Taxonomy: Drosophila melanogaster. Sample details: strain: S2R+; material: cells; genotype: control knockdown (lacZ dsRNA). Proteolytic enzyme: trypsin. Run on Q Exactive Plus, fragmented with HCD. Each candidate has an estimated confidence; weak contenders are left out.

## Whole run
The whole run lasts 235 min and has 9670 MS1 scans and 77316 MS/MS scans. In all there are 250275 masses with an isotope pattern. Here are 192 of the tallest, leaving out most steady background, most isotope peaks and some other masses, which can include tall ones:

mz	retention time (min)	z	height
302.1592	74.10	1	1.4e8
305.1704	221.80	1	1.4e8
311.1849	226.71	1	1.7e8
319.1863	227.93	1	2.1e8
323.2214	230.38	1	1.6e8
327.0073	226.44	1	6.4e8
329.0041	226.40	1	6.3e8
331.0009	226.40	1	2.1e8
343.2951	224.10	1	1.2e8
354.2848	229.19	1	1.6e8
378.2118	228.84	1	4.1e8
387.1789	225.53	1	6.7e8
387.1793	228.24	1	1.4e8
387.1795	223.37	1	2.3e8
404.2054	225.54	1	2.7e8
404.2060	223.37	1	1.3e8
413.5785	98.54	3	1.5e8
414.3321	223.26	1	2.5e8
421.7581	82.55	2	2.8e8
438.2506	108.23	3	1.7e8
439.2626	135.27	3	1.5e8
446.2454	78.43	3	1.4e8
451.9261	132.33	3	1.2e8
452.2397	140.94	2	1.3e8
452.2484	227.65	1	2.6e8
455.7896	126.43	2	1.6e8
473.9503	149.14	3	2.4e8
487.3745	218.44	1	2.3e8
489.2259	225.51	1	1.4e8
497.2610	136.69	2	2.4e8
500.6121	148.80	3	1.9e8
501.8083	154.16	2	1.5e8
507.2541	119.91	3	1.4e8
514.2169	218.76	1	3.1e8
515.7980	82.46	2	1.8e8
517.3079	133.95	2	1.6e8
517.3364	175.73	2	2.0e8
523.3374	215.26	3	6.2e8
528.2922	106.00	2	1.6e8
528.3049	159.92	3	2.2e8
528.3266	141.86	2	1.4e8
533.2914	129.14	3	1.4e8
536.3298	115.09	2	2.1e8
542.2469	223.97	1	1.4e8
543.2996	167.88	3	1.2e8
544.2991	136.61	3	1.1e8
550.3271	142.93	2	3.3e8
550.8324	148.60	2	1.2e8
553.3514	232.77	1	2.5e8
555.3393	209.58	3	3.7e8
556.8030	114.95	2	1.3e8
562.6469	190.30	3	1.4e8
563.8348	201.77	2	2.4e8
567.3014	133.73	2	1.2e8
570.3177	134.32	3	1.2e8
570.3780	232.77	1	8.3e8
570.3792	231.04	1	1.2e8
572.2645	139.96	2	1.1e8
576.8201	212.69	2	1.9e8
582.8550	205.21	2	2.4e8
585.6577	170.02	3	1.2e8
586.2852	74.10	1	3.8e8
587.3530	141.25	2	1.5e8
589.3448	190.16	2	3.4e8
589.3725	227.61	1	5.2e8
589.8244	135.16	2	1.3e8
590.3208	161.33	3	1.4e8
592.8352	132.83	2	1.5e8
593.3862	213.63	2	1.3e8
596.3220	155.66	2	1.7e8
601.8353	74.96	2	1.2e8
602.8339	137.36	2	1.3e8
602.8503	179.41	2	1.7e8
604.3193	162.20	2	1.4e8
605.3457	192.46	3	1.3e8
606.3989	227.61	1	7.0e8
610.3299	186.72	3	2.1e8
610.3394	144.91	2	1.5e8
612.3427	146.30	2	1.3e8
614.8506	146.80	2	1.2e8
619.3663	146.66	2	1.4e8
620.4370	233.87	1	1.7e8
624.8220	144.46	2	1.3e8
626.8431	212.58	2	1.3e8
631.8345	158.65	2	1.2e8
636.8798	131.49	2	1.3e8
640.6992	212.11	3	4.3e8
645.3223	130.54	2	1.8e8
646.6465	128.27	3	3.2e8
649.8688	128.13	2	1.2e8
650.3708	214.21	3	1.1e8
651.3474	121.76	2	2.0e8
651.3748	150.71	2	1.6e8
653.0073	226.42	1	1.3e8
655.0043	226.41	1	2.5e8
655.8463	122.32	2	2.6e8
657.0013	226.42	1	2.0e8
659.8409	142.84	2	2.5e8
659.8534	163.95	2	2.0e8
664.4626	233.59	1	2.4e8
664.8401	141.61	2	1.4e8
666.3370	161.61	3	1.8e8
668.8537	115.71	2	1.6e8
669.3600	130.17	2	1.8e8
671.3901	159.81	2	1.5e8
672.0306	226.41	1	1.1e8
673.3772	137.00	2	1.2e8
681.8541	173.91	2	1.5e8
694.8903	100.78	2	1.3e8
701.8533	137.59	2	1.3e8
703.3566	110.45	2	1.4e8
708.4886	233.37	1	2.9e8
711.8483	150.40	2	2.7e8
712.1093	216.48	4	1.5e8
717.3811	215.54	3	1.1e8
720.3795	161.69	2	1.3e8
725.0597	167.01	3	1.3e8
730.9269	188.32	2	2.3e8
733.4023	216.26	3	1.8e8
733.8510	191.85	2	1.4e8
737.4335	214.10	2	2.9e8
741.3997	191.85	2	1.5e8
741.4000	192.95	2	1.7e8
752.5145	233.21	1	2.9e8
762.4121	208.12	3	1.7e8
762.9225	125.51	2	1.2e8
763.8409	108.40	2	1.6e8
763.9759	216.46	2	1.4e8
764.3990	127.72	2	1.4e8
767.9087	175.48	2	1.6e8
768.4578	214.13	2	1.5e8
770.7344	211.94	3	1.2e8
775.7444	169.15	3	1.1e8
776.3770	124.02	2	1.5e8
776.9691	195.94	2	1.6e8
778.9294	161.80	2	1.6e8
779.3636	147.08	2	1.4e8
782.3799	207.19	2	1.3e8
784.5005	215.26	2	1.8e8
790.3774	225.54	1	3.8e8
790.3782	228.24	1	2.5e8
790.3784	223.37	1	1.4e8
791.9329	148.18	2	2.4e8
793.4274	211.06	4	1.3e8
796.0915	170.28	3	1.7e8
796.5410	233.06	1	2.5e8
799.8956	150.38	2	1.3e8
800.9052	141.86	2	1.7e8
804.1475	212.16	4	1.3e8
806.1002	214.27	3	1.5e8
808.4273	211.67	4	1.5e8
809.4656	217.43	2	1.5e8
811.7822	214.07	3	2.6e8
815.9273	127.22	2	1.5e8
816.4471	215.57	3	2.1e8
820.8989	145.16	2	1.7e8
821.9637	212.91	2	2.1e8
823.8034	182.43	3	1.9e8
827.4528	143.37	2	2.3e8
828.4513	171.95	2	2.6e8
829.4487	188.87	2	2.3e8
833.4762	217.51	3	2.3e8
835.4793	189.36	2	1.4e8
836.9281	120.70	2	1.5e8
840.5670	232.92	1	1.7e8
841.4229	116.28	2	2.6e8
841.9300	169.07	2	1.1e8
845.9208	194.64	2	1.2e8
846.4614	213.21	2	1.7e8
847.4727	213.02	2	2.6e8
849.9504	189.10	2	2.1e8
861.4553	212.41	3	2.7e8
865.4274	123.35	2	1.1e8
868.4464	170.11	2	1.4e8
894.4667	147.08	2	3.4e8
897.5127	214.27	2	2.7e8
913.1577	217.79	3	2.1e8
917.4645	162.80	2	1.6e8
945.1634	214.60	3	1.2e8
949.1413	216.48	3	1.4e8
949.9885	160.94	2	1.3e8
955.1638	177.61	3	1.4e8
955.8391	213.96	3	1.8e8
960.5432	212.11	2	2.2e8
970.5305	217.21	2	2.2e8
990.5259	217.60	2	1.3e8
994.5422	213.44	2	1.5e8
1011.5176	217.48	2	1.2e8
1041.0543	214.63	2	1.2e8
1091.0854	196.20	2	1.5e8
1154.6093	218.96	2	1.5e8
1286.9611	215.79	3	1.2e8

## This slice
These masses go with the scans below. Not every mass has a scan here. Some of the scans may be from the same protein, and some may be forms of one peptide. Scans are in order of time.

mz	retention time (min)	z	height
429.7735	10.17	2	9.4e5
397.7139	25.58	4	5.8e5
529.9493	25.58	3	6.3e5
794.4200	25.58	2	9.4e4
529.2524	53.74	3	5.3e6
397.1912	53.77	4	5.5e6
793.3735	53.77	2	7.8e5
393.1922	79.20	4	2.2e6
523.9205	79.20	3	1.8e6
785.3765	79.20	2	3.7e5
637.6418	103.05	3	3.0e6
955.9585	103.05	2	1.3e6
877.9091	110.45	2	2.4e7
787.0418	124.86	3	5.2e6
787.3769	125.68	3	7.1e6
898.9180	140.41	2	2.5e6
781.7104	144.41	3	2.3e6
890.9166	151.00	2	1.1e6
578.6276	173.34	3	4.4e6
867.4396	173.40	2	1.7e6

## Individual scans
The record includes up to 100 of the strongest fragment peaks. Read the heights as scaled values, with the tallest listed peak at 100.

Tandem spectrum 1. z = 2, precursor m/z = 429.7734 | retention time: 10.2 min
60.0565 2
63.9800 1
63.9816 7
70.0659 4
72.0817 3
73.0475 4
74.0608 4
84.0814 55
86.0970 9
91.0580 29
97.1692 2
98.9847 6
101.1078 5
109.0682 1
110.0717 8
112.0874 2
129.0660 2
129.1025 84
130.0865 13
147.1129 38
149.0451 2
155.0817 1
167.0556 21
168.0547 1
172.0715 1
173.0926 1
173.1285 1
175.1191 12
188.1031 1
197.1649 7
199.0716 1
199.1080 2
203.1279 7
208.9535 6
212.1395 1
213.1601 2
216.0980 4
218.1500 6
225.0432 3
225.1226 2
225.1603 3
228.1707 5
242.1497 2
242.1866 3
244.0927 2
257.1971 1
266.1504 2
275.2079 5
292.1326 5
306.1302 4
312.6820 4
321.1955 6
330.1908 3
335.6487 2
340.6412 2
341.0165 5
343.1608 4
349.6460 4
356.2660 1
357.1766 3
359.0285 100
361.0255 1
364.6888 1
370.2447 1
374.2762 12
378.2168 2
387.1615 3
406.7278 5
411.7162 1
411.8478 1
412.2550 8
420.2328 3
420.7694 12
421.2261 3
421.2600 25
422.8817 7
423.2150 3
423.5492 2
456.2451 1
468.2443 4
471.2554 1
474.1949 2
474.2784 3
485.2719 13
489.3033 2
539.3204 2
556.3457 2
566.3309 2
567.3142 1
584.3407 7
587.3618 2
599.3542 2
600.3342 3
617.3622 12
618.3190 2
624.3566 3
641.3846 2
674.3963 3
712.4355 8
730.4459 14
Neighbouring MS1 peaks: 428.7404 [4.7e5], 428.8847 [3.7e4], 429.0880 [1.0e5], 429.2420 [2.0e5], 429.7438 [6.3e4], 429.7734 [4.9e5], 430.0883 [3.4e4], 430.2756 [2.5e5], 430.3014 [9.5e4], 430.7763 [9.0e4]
Top hit: KIQDVKK
Reliability: 99%
Protein: leucine--tRNA ligase (LeuRS, Q8MRF8)
Marked peaks:
129.10 y1-H2O+
84.08 imm. K-NH3
147.11 y1+
421.26 precursor-NH3++
730.45 y6+
130.09 y1-NH3+
485.27 b4+
617.36 y5+
420.77 precursor-H2O++
374.28 y3+
86.10 imm. L/I
712.44 b6+
584.34 b5+
275.21 y2+
101.11 a1+
343.16 int QDV
468.24 b4-NH3+
242.19 b2+
225.16 b2-NH3+
600.33 y5-NH3+
357.18 int IQD
72.08 imm. V
599.35 y5-H2O+
489.30 y4+
556.35 a5+
566.33 b5-H2O+
257.20 y2-H2O+
456.25 int IQDV
567.31 b5-NH3+
370.24 b3+
471.26 int QDVK
356.27 y3-H2O+

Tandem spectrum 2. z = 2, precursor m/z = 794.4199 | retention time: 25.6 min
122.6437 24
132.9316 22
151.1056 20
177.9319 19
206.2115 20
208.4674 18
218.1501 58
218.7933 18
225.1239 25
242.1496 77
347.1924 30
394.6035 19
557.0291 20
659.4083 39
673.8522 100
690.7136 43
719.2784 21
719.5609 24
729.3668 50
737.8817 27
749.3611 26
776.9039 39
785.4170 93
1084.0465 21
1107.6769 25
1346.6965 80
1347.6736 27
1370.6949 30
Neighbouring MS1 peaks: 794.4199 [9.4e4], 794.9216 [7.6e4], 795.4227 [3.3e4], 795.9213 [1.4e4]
Top hit: IQSQNDKDKLAEAK
Reliability: 90%
Protein: leucine--tRNA ligase (LeuRS, Q8MRF8)
Marked peaks:
673.85 y12++
785.42 precursor-H2O++
1346.70 y12+
242.15 b2+
218.15 y2+
729.37 y13-NH3++
659.41 y6+
347.19 y3+
1370.69 b12+
737.88 y13++
225.12 b2-NH3+

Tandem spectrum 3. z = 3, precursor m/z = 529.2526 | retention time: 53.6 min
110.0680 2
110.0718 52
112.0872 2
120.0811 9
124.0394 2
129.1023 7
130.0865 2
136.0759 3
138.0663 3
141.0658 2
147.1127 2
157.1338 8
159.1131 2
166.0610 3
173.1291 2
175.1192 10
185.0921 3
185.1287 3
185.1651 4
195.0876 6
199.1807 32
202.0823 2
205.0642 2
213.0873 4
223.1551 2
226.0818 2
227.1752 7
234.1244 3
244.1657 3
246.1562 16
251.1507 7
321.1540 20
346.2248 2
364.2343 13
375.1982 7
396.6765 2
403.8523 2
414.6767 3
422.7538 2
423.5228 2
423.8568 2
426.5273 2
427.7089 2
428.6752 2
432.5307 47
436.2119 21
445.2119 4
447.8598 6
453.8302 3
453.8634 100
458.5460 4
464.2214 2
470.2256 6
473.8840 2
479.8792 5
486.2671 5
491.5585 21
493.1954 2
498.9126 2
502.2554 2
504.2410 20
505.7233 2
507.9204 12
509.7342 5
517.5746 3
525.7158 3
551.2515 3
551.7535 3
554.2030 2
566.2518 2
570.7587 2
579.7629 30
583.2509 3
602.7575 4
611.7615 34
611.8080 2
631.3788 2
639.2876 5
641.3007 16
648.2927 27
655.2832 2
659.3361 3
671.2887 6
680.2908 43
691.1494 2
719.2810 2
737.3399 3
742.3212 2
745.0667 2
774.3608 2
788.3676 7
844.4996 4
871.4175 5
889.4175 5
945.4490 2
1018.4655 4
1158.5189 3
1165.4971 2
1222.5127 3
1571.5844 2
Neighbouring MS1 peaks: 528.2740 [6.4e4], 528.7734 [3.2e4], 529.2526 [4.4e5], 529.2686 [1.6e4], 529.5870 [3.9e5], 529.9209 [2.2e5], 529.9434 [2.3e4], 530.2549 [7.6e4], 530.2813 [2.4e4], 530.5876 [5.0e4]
Top hit: ILHGM[+15.9949]ETFHEEAR
Reliability: 99%
Protein: leucine--tRNA ligase (LeuRS, Q8MRF8)
Marked peaks:
453.86 y11+++
110.07 imm. H
680.29 y11++
611.76 y10++
199.18 a2+
579.76 y10-CH4SO++
648.29 y11-CH4SO++
491.56 y12+++
321.15 y5++
504.24 y4+
246.16 y2+
641.30 y5+
364.23 b3+
507.92 precursor-CH4SO+++
175.12 y1+
120.08 imm. F
251.15 int LH
227.18 b2+
375.20 y3+
788.37 y6+
195.09 int HG
671.29 y11-H2O++
889.42 y7+
509.73 y8++
1018.47 y8+
445.21 y7++
602.76 y10-H2O++
551.75 y9-CH4SO++ iso1
1158.52 y10-CH4SO+
551.25 y9-CH4SO++
1222.51 y10+
583.25 y9++
346.22 b3-H2O+
223.16 int LH-CO
1165.50 y9+
112.09 imm. R-NH3
945.45 b8+
464.22 b8-H2O++
205.06 int GM[+15.9949]

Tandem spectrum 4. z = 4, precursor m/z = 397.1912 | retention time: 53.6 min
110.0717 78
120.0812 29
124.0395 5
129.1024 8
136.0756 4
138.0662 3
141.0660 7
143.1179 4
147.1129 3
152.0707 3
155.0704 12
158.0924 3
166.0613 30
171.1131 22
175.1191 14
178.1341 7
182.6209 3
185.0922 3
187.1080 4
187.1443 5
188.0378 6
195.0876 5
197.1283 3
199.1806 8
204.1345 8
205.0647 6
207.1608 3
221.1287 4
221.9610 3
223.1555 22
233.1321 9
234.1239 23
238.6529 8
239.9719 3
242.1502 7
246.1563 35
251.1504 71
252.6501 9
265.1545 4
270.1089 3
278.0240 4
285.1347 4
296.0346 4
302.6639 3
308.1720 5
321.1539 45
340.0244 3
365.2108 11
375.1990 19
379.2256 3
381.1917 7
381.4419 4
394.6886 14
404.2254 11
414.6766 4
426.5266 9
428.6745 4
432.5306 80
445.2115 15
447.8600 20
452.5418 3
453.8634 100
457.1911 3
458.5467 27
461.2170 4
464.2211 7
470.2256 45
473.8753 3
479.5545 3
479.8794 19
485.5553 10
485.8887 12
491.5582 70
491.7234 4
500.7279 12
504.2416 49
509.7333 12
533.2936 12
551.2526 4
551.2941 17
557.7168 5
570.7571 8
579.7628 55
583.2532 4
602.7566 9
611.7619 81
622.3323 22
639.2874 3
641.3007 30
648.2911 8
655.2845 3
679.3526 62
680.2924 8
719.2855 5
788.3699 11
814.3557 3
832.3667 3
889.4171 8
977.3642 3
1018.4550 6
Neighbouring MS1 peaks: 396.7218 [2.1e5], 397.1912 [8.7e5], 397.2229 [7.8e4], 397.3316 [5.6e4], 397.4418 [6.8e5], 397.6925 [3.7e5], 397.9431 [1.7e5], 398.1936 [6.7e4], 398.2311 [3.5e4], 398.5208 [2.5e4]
The same neutral mass as scan 3, in a different charge state and at about the same time. Shared peaks include that scan's y7++, y8+, y8++, y9++, y10++, y11++, y11+++ and y12+++.
Top hit: ILHGM[+15.9949]ETFHEEAR
Reliability: 99%
Protein: leucine--tRNA ligase (LeuRS, Q8MRF8)
Marked peaks:
453.86 y11+++
611.76 y10++
110.07 imm. H
251.15 int LH
491.56 y12+++
579.76 y10-CH4SO++
504.24 y4+
321.15 y5++
246.16 y2+
641.30 y5+
120.08 imm. F
223.16 int LH-CO
375.20 y3+
445.21 y7++
175.12 y1+
394.69 y6++
500.73 y8-H2O++
509.73 y8++
788.37 y6+
602.76 y10-H2O++
648.29 y11-CH4SO++
889.42 y7+
199.18 a2+
680.29 y11++
381.19 precursor-CH4SO++++
464.22 b8-H2O++
1018.46 y8+
205.06 int GM[+15.9949]
195.09 int HG
308.17 int LHG
381.44 precursor-CH4SO++++ iso1
583.25 y9++
551.25 y9-CH4SO++
285.13 int FH
182.62 b3++
158.09 y1-NH3+
Probable second peptide in the scan: IGAFTQR, 2+, precursor 396.72. Ions: b2+ 171.11, b3+ 242.15, y3+ 404.23, y4+ 551.29, y5+ 622.33, y6+ 679.35

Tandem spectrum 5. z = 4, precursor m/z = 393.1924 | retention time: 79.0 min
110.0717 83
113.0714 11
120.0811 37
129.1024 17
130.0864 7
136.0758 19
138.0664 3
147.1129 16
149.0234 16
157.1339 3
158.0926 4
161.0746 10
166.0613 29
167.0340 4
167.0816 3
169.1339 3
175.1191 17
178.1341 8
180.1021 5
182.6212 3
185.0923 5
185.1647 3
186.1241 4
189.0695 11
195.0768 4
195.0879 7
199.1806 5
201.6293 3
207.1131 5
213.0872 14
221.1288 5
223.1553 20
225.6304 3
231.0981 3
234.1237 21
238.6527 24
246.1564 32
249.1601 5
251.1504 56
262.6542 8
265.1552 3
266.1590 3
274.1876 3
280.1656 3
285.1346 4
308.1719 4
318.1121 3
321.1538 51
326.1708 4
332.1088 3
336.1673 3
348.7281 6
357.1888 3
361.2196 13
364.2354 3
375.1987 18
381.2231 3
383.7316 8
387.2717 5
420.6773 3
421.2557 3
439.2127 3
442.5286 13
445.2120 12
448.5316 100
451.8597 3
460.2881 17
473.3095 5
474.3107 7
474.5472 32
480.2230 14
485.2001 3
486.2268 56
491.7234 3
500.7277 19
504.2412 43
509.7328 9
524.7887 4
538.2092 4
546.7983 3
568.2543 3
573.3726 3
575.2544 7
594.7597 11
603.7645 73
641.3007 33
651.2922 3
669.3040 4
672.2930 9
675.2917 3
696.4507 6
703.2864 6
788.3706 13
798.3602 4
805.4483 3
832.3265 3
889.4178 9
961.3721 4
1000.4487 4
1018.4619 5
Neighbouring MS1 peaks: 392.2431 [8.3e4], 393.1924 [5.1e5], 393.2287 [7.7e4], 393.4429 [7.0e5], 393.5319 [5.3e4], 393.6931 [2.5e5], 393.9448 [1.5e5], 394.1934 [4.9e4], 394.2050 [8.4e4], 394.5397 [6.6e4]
Against scan 4, the neutral mass is about 16.00 Da lighter. The peaks in common include scan 4's y4+, y5+, y5++, y6+, y7+, y7++, y8+ and y8++. Shifted by that mass, divided by the ion's charge: that scan's y9++ to 575.25, y10++ to 603.76, y11++ to 672.29, y11+++ to 448.53, y12+++ to 486.23.
Top hit: ILHGMETFHEEAR
Reliability: 99%
Protein: leucine--tRNA ligase (LeuRS, Q8MRF8)
Marked peaks:
448.53 y11+++
110.07 imm. H
603.76 y10++
486.23 y12+++
251.15 int LH
321.15 y5++
504.24 y4+
120.08 imm. F
641.30 y5+
246.16 y2+
223.16 int LH-CO
500.73 y8-H2O++
375.20 y3+
175.12 y1+
213.09 int ET-H2O
788.37 y6+
445.21 y7++
189.07 int GM
594.76 y10-H2O++
161.07 int GM-CO
672.29 y11++
509.73 y8++
889.42 y7+
575.25 y9++
195.09 int HG
1018.46 y8+
199.18 a2+
308.17 int LHG
158.09 y1-NH3+
285.13 int FH
1000.45 y8-H2O+
182.62 b3++
231.10 int ET
421.26 b4+
357.19 y3-H2O+
318.11 int GME
364.24 b3+
439.21 int LHGM

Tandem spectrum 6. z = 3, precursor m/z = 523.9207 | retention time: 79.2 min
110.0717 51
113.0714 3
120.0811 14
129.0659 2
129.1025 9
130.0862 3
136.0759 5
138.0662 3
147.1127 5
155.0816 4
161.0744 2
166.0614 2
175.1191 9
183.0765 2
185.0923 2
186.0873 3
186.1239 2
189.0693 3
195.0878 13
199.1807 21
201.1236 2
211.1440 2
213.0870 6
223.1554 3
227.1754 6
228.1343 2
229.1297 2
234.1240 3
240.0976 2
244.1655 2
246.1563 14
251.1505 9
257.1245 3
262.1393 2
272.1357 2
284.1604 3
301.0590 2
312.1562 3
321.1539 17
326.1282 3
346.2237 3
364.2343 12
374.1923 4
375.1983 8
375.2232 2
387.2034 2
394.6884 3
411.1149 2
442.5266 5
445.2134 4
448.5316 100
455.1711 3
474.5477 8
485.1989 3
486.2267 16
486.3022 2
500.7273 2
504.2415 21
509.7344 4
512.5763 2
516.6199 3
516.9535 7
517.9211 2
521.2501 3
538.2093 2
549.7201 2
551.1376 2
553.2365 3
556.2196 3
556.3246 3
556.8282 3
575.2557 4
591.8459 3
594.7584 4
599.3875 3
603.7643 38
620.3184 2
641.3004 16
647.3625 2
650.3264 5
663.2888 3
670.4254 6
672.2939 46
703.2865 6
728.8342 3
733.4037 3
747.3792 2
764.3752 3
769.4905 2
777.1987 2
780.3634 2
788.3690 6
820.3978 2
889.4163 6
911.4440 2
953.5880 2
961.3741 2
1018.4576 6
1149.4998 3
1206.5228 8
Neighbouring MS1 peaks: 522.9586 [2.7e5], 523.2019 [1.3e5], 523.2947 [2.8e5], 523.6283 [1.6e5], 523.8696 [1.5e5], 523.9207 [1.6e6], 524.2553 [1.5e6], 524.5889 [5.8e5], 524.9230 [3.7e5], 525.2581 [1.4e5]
The same neutral mass as scan 5, at another charge and at about the same time. Recurring here: that scan's y7+, y7++, y8+, y8++, y9++, y10++, y11++ and y11+++.
Top hit: ILHGMETFHEEAR
Reliability: 99%
Protein: leucine--tRNA ligase (LeuRS, Q8MRF8)
Marked peaks:
448.53 y11+++
110.07 imm. H
672.29 y11++
603.76 y10++
504.24 y4+
199.18 a2+
321.15 y5++
641.30 y5+
486.23 y4-H2O+
120.08 imm. F
246.16 y2+
195.09 int HG
364.23 b3+
251.15 int LH
175.12 y1+
1206.52 y10+
375.20 y3+
788.37 y6+
889.42 y7+
227.18 b2+
1018.46 y8+
445.21 y7++
594.76 y10-H2O++
509.73 y8++
575.26 y9++
394.69 y6++
728.83 y12++
326.13 int HGM
1149.50 y9+
455.17 int HGME
663.29 y11-H2O++
764.38 b7-H2O+
346.22 b3-H2O+
223.16 int LH-CO
189.07 int GM
229.13 y2-NH3+
517.92 precursor-H2O+++
161.07 int GM-CO
500.73 y8-H2O++
911.44 b8-H2O+
Probable second peptide in the scan: QAGQADINVAIKNPK, 3+, precursor 522.96. Ions: y1+ 147.11, y2+ 244.17, b3+ 257.12, y4+ 486.30, y5+ 599.39, y6+ 670.43, y7+ 769.49

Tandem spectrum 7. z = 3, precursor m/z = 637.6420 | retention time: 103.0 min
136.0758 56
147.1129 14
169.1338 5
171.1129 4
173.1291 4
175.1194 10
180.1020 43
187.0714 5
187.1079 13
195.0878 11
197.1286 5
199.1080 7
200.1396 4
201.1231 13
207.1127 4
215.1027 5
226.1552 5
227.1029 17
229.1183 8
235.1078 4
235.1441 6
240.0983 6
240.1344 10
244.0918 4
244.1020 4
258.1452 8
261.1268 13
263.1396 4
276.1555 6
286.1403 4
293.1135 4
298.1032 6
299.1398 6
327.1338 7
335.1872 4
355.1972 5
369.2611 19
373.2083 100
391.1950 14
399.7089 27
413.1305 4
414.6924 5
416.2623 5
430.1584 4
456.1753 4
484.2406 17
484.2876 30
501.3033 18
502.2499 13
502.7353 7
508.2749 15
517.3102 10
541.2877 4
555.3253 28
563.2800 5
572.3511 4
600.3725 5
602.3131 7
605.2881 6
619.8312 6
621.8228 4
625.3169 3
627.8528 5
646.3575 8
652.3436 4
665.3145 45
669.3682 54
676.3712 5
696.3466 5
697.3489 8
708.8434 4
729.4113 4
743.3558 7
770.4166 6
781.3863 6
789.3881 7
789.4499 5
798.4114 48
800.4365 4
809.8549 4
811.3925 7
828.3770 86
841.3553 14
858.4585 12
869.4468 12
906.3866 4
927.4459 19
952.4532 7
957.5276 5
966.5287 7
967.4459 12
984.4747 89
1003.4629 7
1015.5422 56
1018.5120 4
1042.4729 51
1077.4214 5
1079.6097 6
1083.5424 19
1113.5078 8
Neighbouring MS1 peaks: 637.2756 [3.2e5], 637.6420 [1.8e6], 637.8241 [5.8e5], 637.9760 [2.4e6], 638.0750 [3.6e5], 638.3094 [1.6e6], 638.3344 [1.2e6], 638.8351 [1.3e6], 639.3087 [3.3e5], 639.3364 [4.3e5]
Top hit: RLVDANEADVYYEPEK
Reliability: 99%
Protein: leucine--tRNA ligase (LeuRS, Q8MRF8)
Marked peaks:
373.21 y3+
984.47 b9+
828.38 y6+
136.08 imm. Y
669.37 b6+
1042.47 y8+
798.41 b7+
665.31 y5+
484.29 b4+
555.33 b5+
399.71 b7++
1083.54 b10+
927.45 y7+
369.26 b3+
484.24 y4-H2O+
227.10 int EP
391.20 b7-NH3++
147.11 y1+
187.11 y3++
502.25 y4+
967.45 b9-NH3+
869.45 b8+
1113.51 y9+
258.15 y2-H2O+
327.13 int YY
199.11 int EP-CO
299.14 int YY-CO
770.42 a7+
235.14 int VY-CO
781.39 b7-NH3+
276.16 y2+
187.07 int DA
414.69 y6++
215.10 int VD
355.20 y3-H2O+
456.18 int YYE
263.14 int VY
244.09 int NE
430.16 int DANE
286.14 int VDA
293.11 int YE
335.19 b6++
652.34 b6-NH3+

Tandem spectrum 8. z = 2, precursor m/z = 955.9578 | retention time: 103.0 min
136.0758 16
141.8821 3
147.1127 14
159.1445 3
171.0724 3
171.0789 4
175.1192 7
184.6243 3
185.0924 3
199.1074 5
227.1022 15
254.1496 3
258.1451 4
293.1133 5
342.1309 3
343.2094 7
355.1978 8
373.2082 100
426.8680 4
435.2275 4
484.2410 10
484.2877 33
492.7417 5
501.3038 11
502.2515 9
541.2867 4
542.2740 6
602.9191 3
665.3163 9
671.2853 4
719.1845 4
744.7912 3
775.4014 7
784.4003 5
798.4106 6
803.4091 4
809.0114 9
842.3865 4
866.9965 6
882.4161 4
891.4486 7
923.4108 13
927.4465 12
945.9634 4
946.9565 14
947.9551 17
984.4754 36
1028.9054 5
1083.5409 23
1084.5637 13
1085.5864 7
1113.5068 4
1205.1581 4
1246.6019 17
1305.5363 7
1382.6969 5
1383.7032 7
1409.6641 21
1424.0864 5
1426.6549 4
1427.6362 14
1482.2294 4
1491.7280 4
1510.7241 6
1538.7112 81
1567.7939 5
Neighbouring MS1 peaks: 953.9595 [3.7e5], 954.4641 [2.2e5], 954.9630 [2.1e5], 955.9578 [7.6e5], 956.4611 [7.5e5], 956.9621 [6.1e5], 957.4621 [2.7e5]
Same neutral mass as scan 7, in a different charge state and at about the same time. The peaks in common include that scan's b9+, b10+, y1+, y3+, y4+, y5+, y7+ and y9+.
Top hit: RLVDANEADVYYEPEK
Reliability: 99%
Protein: leucine--tRNA ligase (LeuRS, Q8MRF8)
Marked peaks:
373.21 y3+
1538.71 b13+
984.48 b9+
484.29 b4+
1083.54 b10+
1409.66 b12+
1246.60 b11+
136.08 imm. Y
227.10 int EP
1427.64 y12+
946.96 precursor-H2O++
147.11 y1+
927.45 y7+
484.24 y4-H2O+
502.25 y4+
665.32 y5+
355.20 y3-H2O+
542.27 b10++
1510.72 a13+
798.41 b7+
199.11 int EP-CO
293.11 int YE
492.74 b9++
1113.51 y9+
435.23 b8++
258.15 y2-H2O+

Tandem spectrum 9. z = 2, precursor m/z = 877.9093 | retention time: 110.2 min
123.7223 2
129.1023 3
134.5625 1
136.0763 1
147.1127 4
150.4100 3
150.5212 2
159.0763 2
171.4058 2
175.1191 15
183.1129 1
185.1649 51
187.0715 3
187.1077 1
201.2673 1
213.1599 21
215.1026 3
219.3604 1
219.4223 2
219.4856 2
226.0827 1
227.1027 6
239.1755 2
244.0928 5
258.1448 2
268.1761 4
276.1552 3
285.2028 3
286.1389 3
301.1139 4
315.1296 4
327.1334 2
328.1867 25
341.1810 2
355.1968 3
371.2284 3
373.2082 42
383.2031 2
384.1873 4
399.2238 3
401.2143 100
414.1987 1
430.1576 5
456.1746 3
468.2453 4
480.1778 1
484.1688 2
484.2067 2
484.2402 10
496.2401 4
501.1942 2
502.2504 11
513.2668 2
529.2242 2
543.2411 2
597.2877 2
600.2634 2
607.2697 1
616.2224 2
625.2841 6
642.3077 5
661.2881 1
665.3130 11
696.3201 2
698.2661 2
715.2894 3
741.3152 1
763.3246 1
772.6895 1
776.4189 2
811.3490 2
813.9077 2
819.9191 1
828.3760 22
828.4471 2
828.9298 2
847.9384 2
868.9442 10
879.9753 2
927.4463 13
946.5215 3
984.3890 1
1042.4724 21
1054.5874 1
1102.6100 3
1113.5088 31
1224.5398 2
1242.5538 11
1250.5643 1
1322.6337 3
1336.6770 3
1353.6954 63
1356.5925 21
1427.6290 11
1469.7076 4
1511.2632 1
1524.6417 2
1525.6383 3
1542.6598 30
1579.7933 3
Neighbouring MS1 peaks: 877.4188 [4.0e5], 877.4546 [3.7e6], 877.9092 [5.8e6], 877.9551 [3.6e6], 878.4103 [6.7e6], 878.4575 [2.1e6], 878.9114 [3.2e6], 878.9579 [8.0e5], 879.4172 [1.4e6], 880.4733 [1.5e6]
Compared with scan 8, the neutral mass is about 156.10 Da lighter. Shared peaks include scan 8's y1+, y3+, y4+, y5+, y9+ and y12+. Shifted by that mass: that scan's b4+ to 328.19 (b3+ here), b7+ to 642.31 (b6+ here), b9+ to 828.38 (b8+ here), b10+ to 927.45 (b9+ here).
Top hit: LVDANEADVYYEPEK
Reliability: 99%
Protein: leucine--tRNA ligase (LeuRS, Q8MRF8)
Marked peaks:
185.16 a2+
373.21 y3+
1113.51 y9+
1542.66 y13+
328.19 b3+
828.38 b8+
1356.59 y11+
213.16 b2+
1042.47 y8+
927.45 b9+
665.31 y5+
1242.55 y10+
1427.63 y12+
502.25 y4+
484.24 y4-H2O+
625.28 b6-NH3+
227.10 int EP
430.16 int DANE
244.09 int NE
642.31 b6+
147.11 y1+
496.24 b5-NH3+
301.11 int DAN
315.13 int ANE
1525.64 y13-NH3+
129.10 y1-H2O+
371.23 a4+
399.22 b4+
355.20 y3-H2O+
456.17 int YYE
215.10 int VD
187.07 int DA
286.14 int VDA
276.16 y2+
1224.54 y10-H2O+
159.08 int DA-CO
696.32 b7-NH3+
1524.64 y13-H2O+
327.13 int YY
811.35 b8-NH3+
258.14 y2-H2O+
513.27 b5+
763.32 y13-NH3++
136.08 imm. Y
187.11 int VD-CO
226.08 int NE-H2O

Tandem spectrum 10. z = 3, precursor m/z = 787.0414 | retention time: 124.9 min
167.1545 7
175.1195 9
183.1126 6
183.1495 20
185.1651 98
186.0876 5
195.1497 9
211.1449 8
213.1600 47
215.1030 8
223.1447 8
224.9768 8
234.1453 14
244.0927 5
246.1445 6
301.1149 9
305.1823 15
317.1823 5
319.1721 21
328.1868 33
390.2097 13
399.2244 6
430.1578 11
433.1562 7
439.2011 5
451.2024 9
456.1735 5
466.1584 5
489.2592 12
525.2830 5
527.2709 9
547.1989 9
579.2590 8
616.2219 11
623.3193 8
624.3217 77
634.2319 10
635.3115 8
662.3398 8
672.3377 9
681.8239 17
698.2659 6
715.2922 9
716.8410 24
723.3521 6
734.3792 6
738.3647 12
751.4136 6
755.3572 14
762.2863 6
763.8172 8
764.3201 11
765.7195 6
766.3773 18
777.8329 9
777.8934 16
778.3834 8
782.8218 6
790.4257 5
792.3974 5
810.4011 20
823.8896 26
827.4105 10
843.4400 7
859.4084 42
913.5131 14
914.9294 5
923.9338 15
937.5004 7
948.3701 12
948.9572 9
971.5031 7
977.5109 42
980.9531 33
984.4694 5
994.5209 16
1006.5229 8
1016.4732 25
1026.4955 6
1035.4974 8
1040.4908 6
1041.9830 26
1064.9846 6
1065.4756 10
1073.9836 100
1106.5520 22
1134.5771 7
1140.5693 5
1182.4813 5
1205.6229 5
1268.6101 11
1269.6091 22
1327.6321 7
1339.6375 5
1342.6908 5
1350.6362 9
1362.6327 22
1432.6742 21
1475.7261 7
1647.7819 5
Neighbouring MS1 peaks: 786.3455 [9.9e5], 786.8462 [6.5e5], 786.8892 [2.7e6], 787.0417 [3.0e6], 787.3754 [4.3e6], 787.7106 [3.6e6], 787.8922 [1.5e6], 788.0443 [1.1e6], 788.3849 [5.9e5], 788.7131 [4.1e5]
Against scan 9, this peptide measures about 604.30 Da heavier. Shared peaks include scan 9's b2+, b3+ and b4+. Shifted by that mass: that scan's y1+ to 751.41 (y6+ here), y3+ to 977.51 (y8+ here), y4+ to 1106.55 (y9+ here), y5+ to 1269.61 (y10+ here).
Top hit: LVDANEADVYYEPEKTIM[+15.9949]SR
Reliability: 99%
Protein: leucine--tRNA ligase (LeuRS, Q8MRF8)
Marked peaks:
1073.98 y18++
185.17 a2+
213.16 b2+
859.41 y14++
977.51 y8+
980.95 y16++
328.19 b3+
823.89 y13++
1041.98 y18-CH4SO++
1016.47 y17++
716.84 y11++
1106.55 y9+
1269.61 y10+
1432.67 y11+
766.38 y12++
923.93 y15++
913.51 y8-CH4SO+
489.26 y8++
430.16 int DANE
827.41 y14-CH4SO++
1065.48 y18-NH3++
948.96 y16-CH4SO++
175.12 y1+
195.15 b2-H2O+
301.11 int DAN
623.32 y5+
635.31 y10++
215.10 int VD
1064.98 y18-H2O++
734.38 y12-CH4SO++
751.41 y6+
1040.49 b18-H2O++
399.22 b4+
1205.62 y10-CH4SO+
456.17 int YYE
914.93 y15-H2O++
244.09 int NE
186.09 int AN
984.47 y17-CH4SO++

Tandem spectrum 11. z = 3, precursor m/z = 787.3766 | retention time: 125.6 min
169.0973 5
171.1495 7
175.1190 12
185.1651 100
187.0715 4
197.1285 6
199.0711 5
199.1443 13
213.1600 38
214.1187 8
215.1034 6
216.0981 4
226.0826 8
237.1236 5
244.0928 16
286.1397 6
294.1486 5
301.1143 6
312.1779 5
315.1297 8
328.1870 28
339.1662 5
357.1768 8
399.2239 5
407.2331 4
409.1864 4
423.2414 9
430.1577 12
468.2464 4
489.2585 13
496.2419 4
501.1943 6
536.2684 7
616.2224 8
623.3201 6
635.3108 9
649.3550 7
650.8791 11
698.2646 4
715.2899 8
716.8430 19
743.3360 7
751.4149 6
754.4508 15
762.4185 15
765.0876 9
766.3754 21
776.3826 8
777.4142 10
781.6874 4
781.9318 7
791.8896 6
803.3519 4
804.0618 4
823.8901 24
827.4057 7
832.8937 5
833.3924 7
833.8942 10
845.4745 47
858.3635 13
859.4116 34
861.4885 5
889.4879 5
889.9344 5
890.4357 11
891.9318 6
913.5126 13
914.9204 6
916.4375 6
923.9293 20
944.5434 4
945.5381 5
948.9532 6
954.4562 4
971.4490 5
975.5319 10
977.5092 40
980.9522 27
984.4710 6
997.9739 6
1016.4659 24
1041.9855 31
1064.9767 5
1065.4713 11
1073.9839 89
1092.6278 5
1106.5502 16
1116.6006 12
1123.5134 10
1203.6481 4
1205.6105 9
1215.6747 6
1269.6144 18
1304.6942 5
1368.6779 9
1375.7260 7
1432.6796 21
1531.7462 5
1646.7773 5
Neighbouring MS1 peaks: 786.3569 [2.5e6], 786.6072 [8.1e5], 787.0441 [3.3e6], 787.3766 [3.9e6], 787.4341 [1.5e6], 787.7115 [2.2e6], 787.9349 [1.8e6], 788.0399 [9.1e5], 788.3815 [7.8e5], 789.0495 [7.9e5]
Top hit: LVDANEADVYYEPEKTIM[+15.9949]SR selected as M+1
Reliability: 99%
Protein: leucine--tRNA ligase (LeuRS, Q8MRF8)
Marked peaks:
185.17 a2+
1073.98 y18++
977.51 y8+
213.16 b2+
859.41 y14++
1041.99 y18-CH4SO++
328.19 b3+
980.95 y16++
823.89 y13++
1016.47 y17++
766.38 y12++
1432.68 y11+
923.93 y15++
716.84 y11++
1269.61 y10+
1106.55 y9+
244.09 int NE
489.26 y8++
913.51 y8-CH4SO+
175.12 y1+
430.16 int DANE
1065.47 y18-NH3++
1123.51 y19++
1205.61 y10-CH4SO+
635.31 y10++
1368.68 y11-CH4SO+
226.08 int NE-H2O
315.13 int ANE
827.41 y14-CH4SO++
751.41 y6+
623.32 y5+
948.95 y16-CH4SO++
891.93 y15-CH4SO++
301.11 int DAN
984.47 y17-CH4SO++
286.14 int VDA
914.92 y15-H2O++
791.89 y13-CH4SO++
215.10 int VD
1531.75 y12+
1646.78 y13+
1064.98 y18-H2O++
399.22 b4+
409.19 y3+
496.24 b5-NH3+
187.07 int DA
216.10 int NE-CO

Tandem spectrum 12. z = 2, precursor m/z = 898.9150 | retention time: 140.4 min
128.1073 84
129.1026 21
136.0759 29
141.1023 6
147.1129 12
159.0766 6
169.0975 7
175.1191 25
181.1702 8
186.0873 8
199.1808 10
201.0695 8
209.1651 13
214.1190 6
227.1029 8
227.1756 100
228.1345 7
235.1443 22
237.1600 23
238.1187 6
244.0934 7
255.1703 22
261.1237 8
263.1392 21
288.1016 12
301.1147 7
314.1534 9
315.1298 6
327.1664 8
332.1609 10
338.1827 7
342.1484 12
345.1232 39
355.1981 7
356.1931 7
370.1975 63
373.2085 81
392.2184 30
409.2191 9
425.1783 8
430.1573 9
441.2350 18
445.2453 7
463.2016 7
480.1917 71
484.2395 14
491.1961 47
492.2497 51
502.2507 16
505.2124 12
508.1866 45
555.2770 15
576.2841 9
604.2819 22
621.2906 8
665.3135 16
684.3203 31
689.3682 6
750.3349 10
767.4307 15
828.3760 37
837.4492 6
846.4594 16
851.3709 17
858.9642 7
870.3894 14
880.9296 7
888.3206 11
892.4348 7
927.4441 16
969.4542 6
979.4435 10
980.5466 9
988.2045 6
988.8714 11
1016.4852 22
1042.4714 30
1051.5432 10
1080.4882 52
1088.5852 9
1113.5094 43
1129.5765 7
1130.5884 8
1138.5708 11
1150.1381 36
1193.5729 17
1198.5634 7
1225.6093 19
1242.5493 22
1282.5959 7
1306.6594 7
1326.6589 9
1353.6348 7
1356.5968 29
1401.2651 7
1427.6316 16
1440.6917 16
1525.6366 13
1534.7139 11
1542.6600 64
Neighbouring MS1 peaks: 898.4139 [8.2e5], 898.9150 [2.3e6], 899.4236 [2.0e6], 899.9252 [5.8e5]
Against scan 9, this peptide measures about 42.01 Da heavier. Shared peaks include that scan's y4+, y5+, y8+, y9+, y10+, y11+, y12+ and y13+. Shifted by that mass: that scan's b2+ to 255.17, b3+ to 370.20, b4+ to 441.24, b5+ to 555.28, b6+ to 684.32.
Top hit: [+42.0106]-LVDANEADVYYEPEK
Reliability: 80%
Protein: leucine--tRNA ligase (LeuRS, Q8MRF8), if the peptide is right
Marked peaks:
227.18 a2+
128.11 a1+
373.21 y3+
1542.66 y13+
370.20 b3+
1113.51 y9+
828.38 y6+
684.32 b6+
1042.47 y8+
136.08 imm. Y
1356.60 y11+
237.16 b2-H2O+
1242.55 y10+
255.17 b2+
235.14 int VY-CO
263.14 int VY
129.10 y1-H2O+
441.24 b4+
927.44 y7+
665.31 y5+
502.25 y4+
1427.63 y12+
555.28 b5+
484.24 y4-H2O+
870.39 b8+
1525.64 y13-NH3+
147.11 y1+
430.16 int DANE
186.09 int AN
227.10 int EP
244.09 int NE
301.11 int DAN
355.20 y3-H2O+
315.13 int ANE
969.45 b9+

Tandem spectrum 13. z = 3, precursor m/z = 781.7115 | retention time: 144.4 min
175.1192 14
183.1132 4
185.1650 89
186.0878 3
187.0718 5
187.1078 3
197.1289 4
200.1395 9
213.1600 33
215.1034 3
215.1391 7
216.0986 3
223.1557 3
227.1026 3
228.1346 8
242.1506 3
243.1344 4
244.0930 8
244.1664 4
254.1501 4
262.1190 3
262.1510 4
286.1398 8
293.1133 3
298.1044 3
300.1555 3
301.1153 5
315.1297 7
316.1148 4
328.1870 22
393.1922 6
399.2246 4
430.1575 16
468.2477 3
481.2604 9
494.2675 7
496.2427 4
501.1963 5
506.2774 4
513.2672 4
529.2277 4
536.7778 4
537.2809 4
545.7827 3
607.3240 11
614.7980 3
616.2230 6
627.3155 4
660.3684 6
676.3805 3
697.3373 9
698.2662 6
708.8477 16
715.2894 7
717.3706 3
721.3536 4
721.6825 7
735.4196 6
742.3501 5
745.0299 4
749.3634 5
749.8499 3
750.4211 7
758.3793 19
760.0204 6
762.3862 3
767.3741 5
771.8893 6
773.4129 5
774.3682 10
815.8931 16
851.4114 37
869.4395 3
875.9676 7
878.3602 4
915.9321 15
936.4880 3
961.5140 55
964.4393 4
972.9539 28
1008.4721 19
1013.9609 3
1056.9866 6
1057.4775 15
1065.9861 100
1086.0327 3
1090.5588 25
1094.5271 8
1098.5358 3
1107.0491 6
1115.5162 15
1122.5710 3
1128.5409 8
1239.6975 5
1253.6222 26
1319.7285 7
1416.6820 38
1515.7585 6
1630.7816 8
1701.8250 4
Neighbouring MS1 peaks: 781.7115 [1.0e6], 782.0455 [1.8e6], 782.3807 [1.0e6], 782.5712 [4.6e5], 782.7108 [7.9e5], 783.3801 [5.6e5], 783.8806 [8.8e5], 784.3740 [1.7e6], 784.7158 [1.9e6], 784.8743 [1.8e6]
Relative to scan 10, the neutral mass is about 15.99 Da lighter. Recurring here: scan 10's b2+, b3+, b4+ and y1+. Shifted by that mass, divided by the ion's charge: that scan's y5+ to 607.32, y6+ to 735.42, y8+ to 961.51, y8++ to 481.26, y9+ to 1090.56.
Top hit: LVDANEADVYYEPEKTIMSR
Reliability: 99%
Protein: leucine--tRNA ligase (LeuRS, Q8MRF8)
Marked peaks:
1065.99 y18++
185.17 a2+
961.51 y8+
1416.68 y11+
851.41 y14++
213.16 b2+
972.95 y16++
1253.62 y10+
1090.56 y9+
328.19 b3+
1008.47 y17++
758.38 y12++
708.85 y11++
815.89 y13++
430.16 int DANE
915.93 y15++
1115.52 y19++
1057.48 y18-NH3++
175.12 y1+
607.32 y5+
481.26 y8++
1630.78 y13+
244.09 int NE
286.14 int VDA
315.13 int ANE
215.14 int TI
1515.76 y12+
393.19 y3+
1056.99 y18-H2O++
735.42 y6+
301.12 int DAN
187.07 int DA
513.27 b5+
506.28 y4+
1701.83 y14+
399.22 b4+
537.28 y9-H2O++ iso1
496.24 b5-NH3+
316.11 int EAD
197.13 int TI-H2O
627.32 y10++
964.44 y16-NH3++
536.78 y9-H2O++
262.15 y2+
227.10 int EP
545.78 y9++
215.10 int VD
216.10 int NE-CO
186.09 int AN
298.10 int EAD-H2O
293.11 int YE
187.11 int VD-CO

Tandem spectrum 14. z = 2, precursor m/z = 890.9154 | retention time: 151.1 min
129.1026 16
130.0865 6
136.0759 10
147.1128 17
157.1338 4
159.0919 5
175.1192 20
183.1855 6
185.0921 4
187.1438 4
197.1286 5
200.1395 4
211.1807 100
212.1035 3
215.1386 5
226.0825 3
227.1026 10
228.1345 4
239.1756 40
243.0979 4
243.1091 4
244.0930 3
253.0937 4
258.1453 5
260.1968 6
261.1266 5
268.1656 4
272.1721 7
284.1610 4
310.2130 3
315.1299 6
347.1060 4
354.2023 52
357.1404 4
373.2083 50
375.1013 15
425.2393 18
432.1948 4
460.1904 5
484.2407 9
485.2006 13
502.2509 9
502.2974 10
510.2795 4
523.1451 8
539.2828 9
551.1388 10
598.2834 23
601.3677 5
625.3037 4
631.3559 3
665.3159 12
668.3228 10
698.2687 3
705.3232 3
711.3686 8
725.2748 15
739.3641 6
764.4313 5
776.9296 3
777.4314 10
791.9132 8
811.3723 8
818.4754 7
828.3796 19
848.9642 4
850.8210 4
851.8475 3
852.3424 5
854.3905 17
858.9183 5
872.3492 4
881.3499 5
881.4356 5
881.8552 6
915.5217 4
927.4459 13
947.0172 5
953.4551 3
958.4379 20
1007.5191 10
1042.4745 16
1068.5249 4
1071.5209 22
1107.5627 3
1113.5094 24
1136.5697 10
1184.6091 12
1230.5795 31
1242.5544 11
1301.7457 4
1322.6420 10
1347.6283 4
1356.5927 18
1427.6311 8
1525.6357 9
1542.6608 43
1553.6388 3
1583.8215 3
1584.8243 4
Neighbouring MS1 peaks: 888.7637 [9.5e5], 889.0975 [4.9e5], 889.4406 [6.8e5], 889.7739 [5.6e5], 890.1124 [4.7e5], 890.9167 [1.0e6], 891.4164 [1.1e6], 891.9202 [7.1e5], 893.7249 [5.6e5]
Against scan 9, this peptide measures about 26.01 Da heavier. Recurring here: scan 9's y4+, y5+, y8+, y9+, y10+, y11+, y12+ and y13+. Moved by the same mass: scan 9's b2+ to 239.18, b3+ to 354.20, b4+ to 425.24, b5+ to 539.28, b6+ to 668.32.
Top hit: [+26.0157]-LVDANEADVYYEPEK
Reliability: 85%
Protein: leucine--tRNA ligase (LeuRS, Q8MRF8)
Marked peaks:
211.18 a2+
354.20 b3+
373.21 y3+
1542.66 y13+
239.18 b2+
1113.51 y9+
828.38 y6+
1356.59 y11+
425.24 b4+
147.11 y1+
854.39 b8+
129.10 y1-H2O+
1042.47 y8+
927.45 y7+
665.32 y5+
1242.55 y10+
227.10 int EP
136.08 imm. Y
668.32 b6+
502.25 y4+
484.24 y4-H2O+
539.28 b5+
1525.64 y13-NH3+
1427.63 y12+
711.37 a7+
315.13 int ANE
739.36 b7+
130.09 y1-NH3+
258.15 y2-H2O+
244.09 int NE
226.08 int NE-H2O
953.46 b9+

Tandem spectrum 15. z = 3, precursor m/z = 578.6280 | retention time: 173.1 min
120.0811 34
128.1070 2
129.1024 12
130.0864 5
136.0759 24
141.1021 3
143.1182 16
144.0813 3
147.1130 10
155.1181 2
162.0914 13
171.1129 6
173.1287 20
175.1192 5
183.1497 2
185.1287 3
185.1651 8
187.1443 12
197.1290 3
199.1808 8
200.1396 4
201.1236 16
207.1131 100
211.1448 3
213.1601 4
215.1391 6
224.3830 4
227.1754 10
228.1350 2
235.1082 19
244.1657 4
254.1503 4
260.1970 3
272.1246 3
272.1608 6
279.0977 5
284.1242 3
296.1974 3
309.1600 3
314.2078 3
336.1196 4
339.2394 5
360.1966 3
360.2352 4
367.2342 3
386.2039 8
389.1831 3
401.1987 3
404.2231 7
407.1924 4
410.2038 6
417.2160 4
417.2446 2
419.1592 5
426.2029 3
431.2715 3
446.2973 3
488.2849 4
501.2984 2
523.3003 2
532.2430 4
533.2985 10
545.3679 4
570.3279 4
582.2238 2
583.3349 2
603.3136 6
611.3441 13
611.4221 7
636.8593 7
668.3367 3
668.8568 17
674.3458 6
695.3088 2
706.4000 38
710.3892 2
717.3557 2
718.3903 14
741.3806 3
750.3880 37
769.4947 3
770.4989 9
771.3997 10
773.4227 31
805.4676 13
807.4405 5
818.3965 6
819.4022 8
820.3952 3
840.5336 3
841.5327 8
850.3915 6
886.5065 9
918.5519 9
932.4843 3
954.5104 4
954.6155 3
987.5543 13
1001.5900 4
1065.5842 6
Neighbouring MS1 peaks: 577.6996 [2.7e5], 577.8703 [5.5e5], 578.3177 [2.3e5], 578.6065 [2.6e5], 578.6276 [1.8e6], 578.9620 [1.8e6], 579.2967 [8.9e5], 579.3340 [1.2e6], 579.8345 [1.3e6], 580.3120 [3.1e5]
Top hit: SFYDGVM[+15.9949]LVGAFAGRK
Reliability: 99%
Protein: leucine--tRNA ligase (LeuRS, Q8MRF8)
Marked peaks:
207.11 a2+
706.40 y7+
750.39 y14++
120.08 imm. F
136.08 imm. Y
235.11 b2+
668.86 y13++
718.39 y14-CH4SO++
805.47 y8+
611.34 y12++
129.10 y1-H2O+
147.11 y1+
533.30 y10++
918.55 y9+
185.17 int LV-CO
636.86 y13-CH4SO++
1065.58 y10+
419.16 int DGVM[+15.9949]
279.10 int YD
130.09 y1-NH3+
417.22 int GVM[+15.9949]L
213.16 int LV
360.24 y3+
1001.59 y10-CH4SO+
336.12 int YDG
741.38 y14-H2O++
272.12 int DGV
431.27 y4+
360.20 int VM[+15.9949]L
228.14 int VGA
501.30 y10-CH4SO++
Probable second peptide in the scan: GLTIC[+125.0477]VSVIK, 2+, precursor 579.33. Ions: b2+ 171.11, y2+ 260.20, b3+ 272.16, y4+ 446.30, y5+ 545.37, y6+ 773.42, y7+ 886.51, y8+ 987.55

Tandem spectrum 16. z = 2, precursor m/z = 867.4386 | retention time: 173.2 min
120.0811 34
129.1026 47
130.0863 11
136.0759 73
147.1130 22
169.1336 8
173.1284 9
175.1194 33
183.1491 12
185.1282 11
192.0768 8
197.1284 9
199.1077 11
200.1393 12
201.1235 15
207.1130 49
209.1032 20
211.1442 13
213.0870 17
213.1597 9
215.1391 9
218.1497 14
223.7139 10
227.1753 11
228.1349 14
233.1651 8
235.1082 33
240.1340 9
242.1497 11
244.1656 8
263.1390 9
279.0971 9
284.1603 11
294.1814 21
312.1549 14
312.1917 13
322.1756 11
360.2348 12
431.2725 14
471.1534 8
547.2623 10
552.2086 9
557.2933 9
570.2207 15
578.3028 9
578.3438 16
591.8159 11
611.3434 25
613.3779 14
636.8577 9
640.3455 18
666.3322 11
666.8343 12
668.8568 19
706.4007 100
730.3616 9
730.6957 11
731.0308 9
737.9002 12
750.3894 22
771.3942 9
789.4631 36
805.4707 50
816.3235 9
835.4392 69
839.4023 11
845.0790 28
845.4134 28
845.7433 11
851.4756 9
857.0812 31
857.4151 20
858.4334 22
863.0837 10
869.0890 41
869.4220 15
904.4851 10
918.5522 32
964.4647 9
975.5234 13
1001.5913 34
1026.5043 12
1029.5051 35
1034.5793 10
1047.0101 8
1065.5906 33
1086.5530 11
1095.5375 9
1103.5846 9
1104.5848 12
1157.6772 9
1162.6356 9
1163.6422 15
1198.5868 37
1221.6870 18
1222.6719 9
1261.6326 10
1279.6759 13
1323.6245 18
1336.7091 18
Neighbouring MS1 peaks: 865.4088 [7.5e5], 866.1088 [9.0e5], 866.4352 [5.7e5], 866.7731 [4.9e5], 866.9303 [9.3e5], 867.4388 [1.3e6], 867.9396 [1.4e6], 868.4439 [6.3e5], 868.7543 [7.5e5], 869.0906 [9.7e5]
The same neutral mass as scan 15, at another charge and at about the same time. Shared peaks include scan 15's y4+, y7+, y8+, y9+, y10+, y12++, y13++ and y14++.
Top hit: SFYDGVM[+15.9949]LVGAFAGRK
Reliability: 99%
Protein: leucine--tRNA ligase (LeuRS, Q8MRF8)
Marked peaks:
706.40 y7+
136.08 imm. Y
835.44 precursor-CH4SO++
805.47 y8+
207.11 a2+
129.10 y1-H2O+
120.08 imm. F
1001.59 y10-CH4SO+
1065.59 y10+
235.11 b2+
918.55 y9+
611.34 y12++
858.43 precursor-H2O++
147.11 y1+
750.39 y14++
668.86 y13++
1336.71 y13+
1221.69 y12+
578.34 y5+
570.22 b5+
228.13 int VGA
431.27 y4+
360.23 y3+
130.09 y1-NH3+
552.21 b5-H2O+
636.86 y13-CH4SO++
816.32 b7+
1157.68 y12-CH4SO+

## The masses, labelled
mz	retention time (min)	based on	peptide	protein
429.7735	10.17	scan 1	KIQDVKK	LeuRS
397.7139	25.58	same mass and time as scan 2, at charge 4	IQSQNDKDKLAEAK	LeuRS
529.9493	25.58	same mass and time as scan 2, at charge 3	IQSQNDKDKLAEAK	LeuRS
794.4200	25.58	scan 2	IQSQNDKDKLAEAK	LeuRS
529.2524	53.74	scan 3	ILHGM[+15.9949]ETFHEEAR	LeuRS
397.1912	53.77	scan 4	ILHGM[+15.9949]ETFHEEAR	LeuRS
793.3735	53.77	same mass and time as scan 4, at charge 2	ILHGM[+15.9949]ETFHEEAR	LeuRS
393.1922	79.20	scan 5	ILHGMETFHEEAR	LeuRS
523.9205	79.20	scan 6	ILHGMETFHEEAR	LeuRS
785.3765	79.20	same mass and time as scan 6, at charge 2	ILHGMETFHEEAR	LeuRS
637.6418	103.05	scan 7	RLVDANEADVYYEPEK	LeuRS
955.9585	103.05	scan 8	RLVDANEADVYYEPEK	LeuRS
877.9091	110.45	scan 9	LVDANEADVYYEPEK	LeuRS
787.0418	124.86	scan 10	LVDANEADVYYEPEKTIM[+15.9949]SR	LeuRS
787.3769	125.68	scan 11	LVDANEADVYYEPEKTIM[+15.9949]SR selected as M+1	LeuRS
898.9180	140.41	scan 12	[+42.0106]-LVDANEADVYYEPEK (uncertain)	LeuRS, if the peptide is right
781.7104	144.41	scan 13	LVDANEADVYYEPEKTIMSR	LeuRS
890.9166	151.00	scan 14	[+26.0157]-LVDANEADVYYEPEK	LeuRS
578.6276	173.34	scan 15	SFYDGVM[+15.9949]LVGAFAGRK	LeuRS
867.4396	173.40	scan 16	SFYDGVM[+15.9949]LVGAFAGRK	LeuRS

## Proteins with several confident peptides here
- Scans 1, 2, 3, 4, 5, 6, 7, 8, 9, 10, 11, 13, 14, 15 and 16: 7 peptides of leucine--tRNA ligase (LeuRS, Q8MRF8). These scans cover residues 451-464, 471-492, 497-517 and 546-558 of its 1182 residues. Scan 12 may belong here too.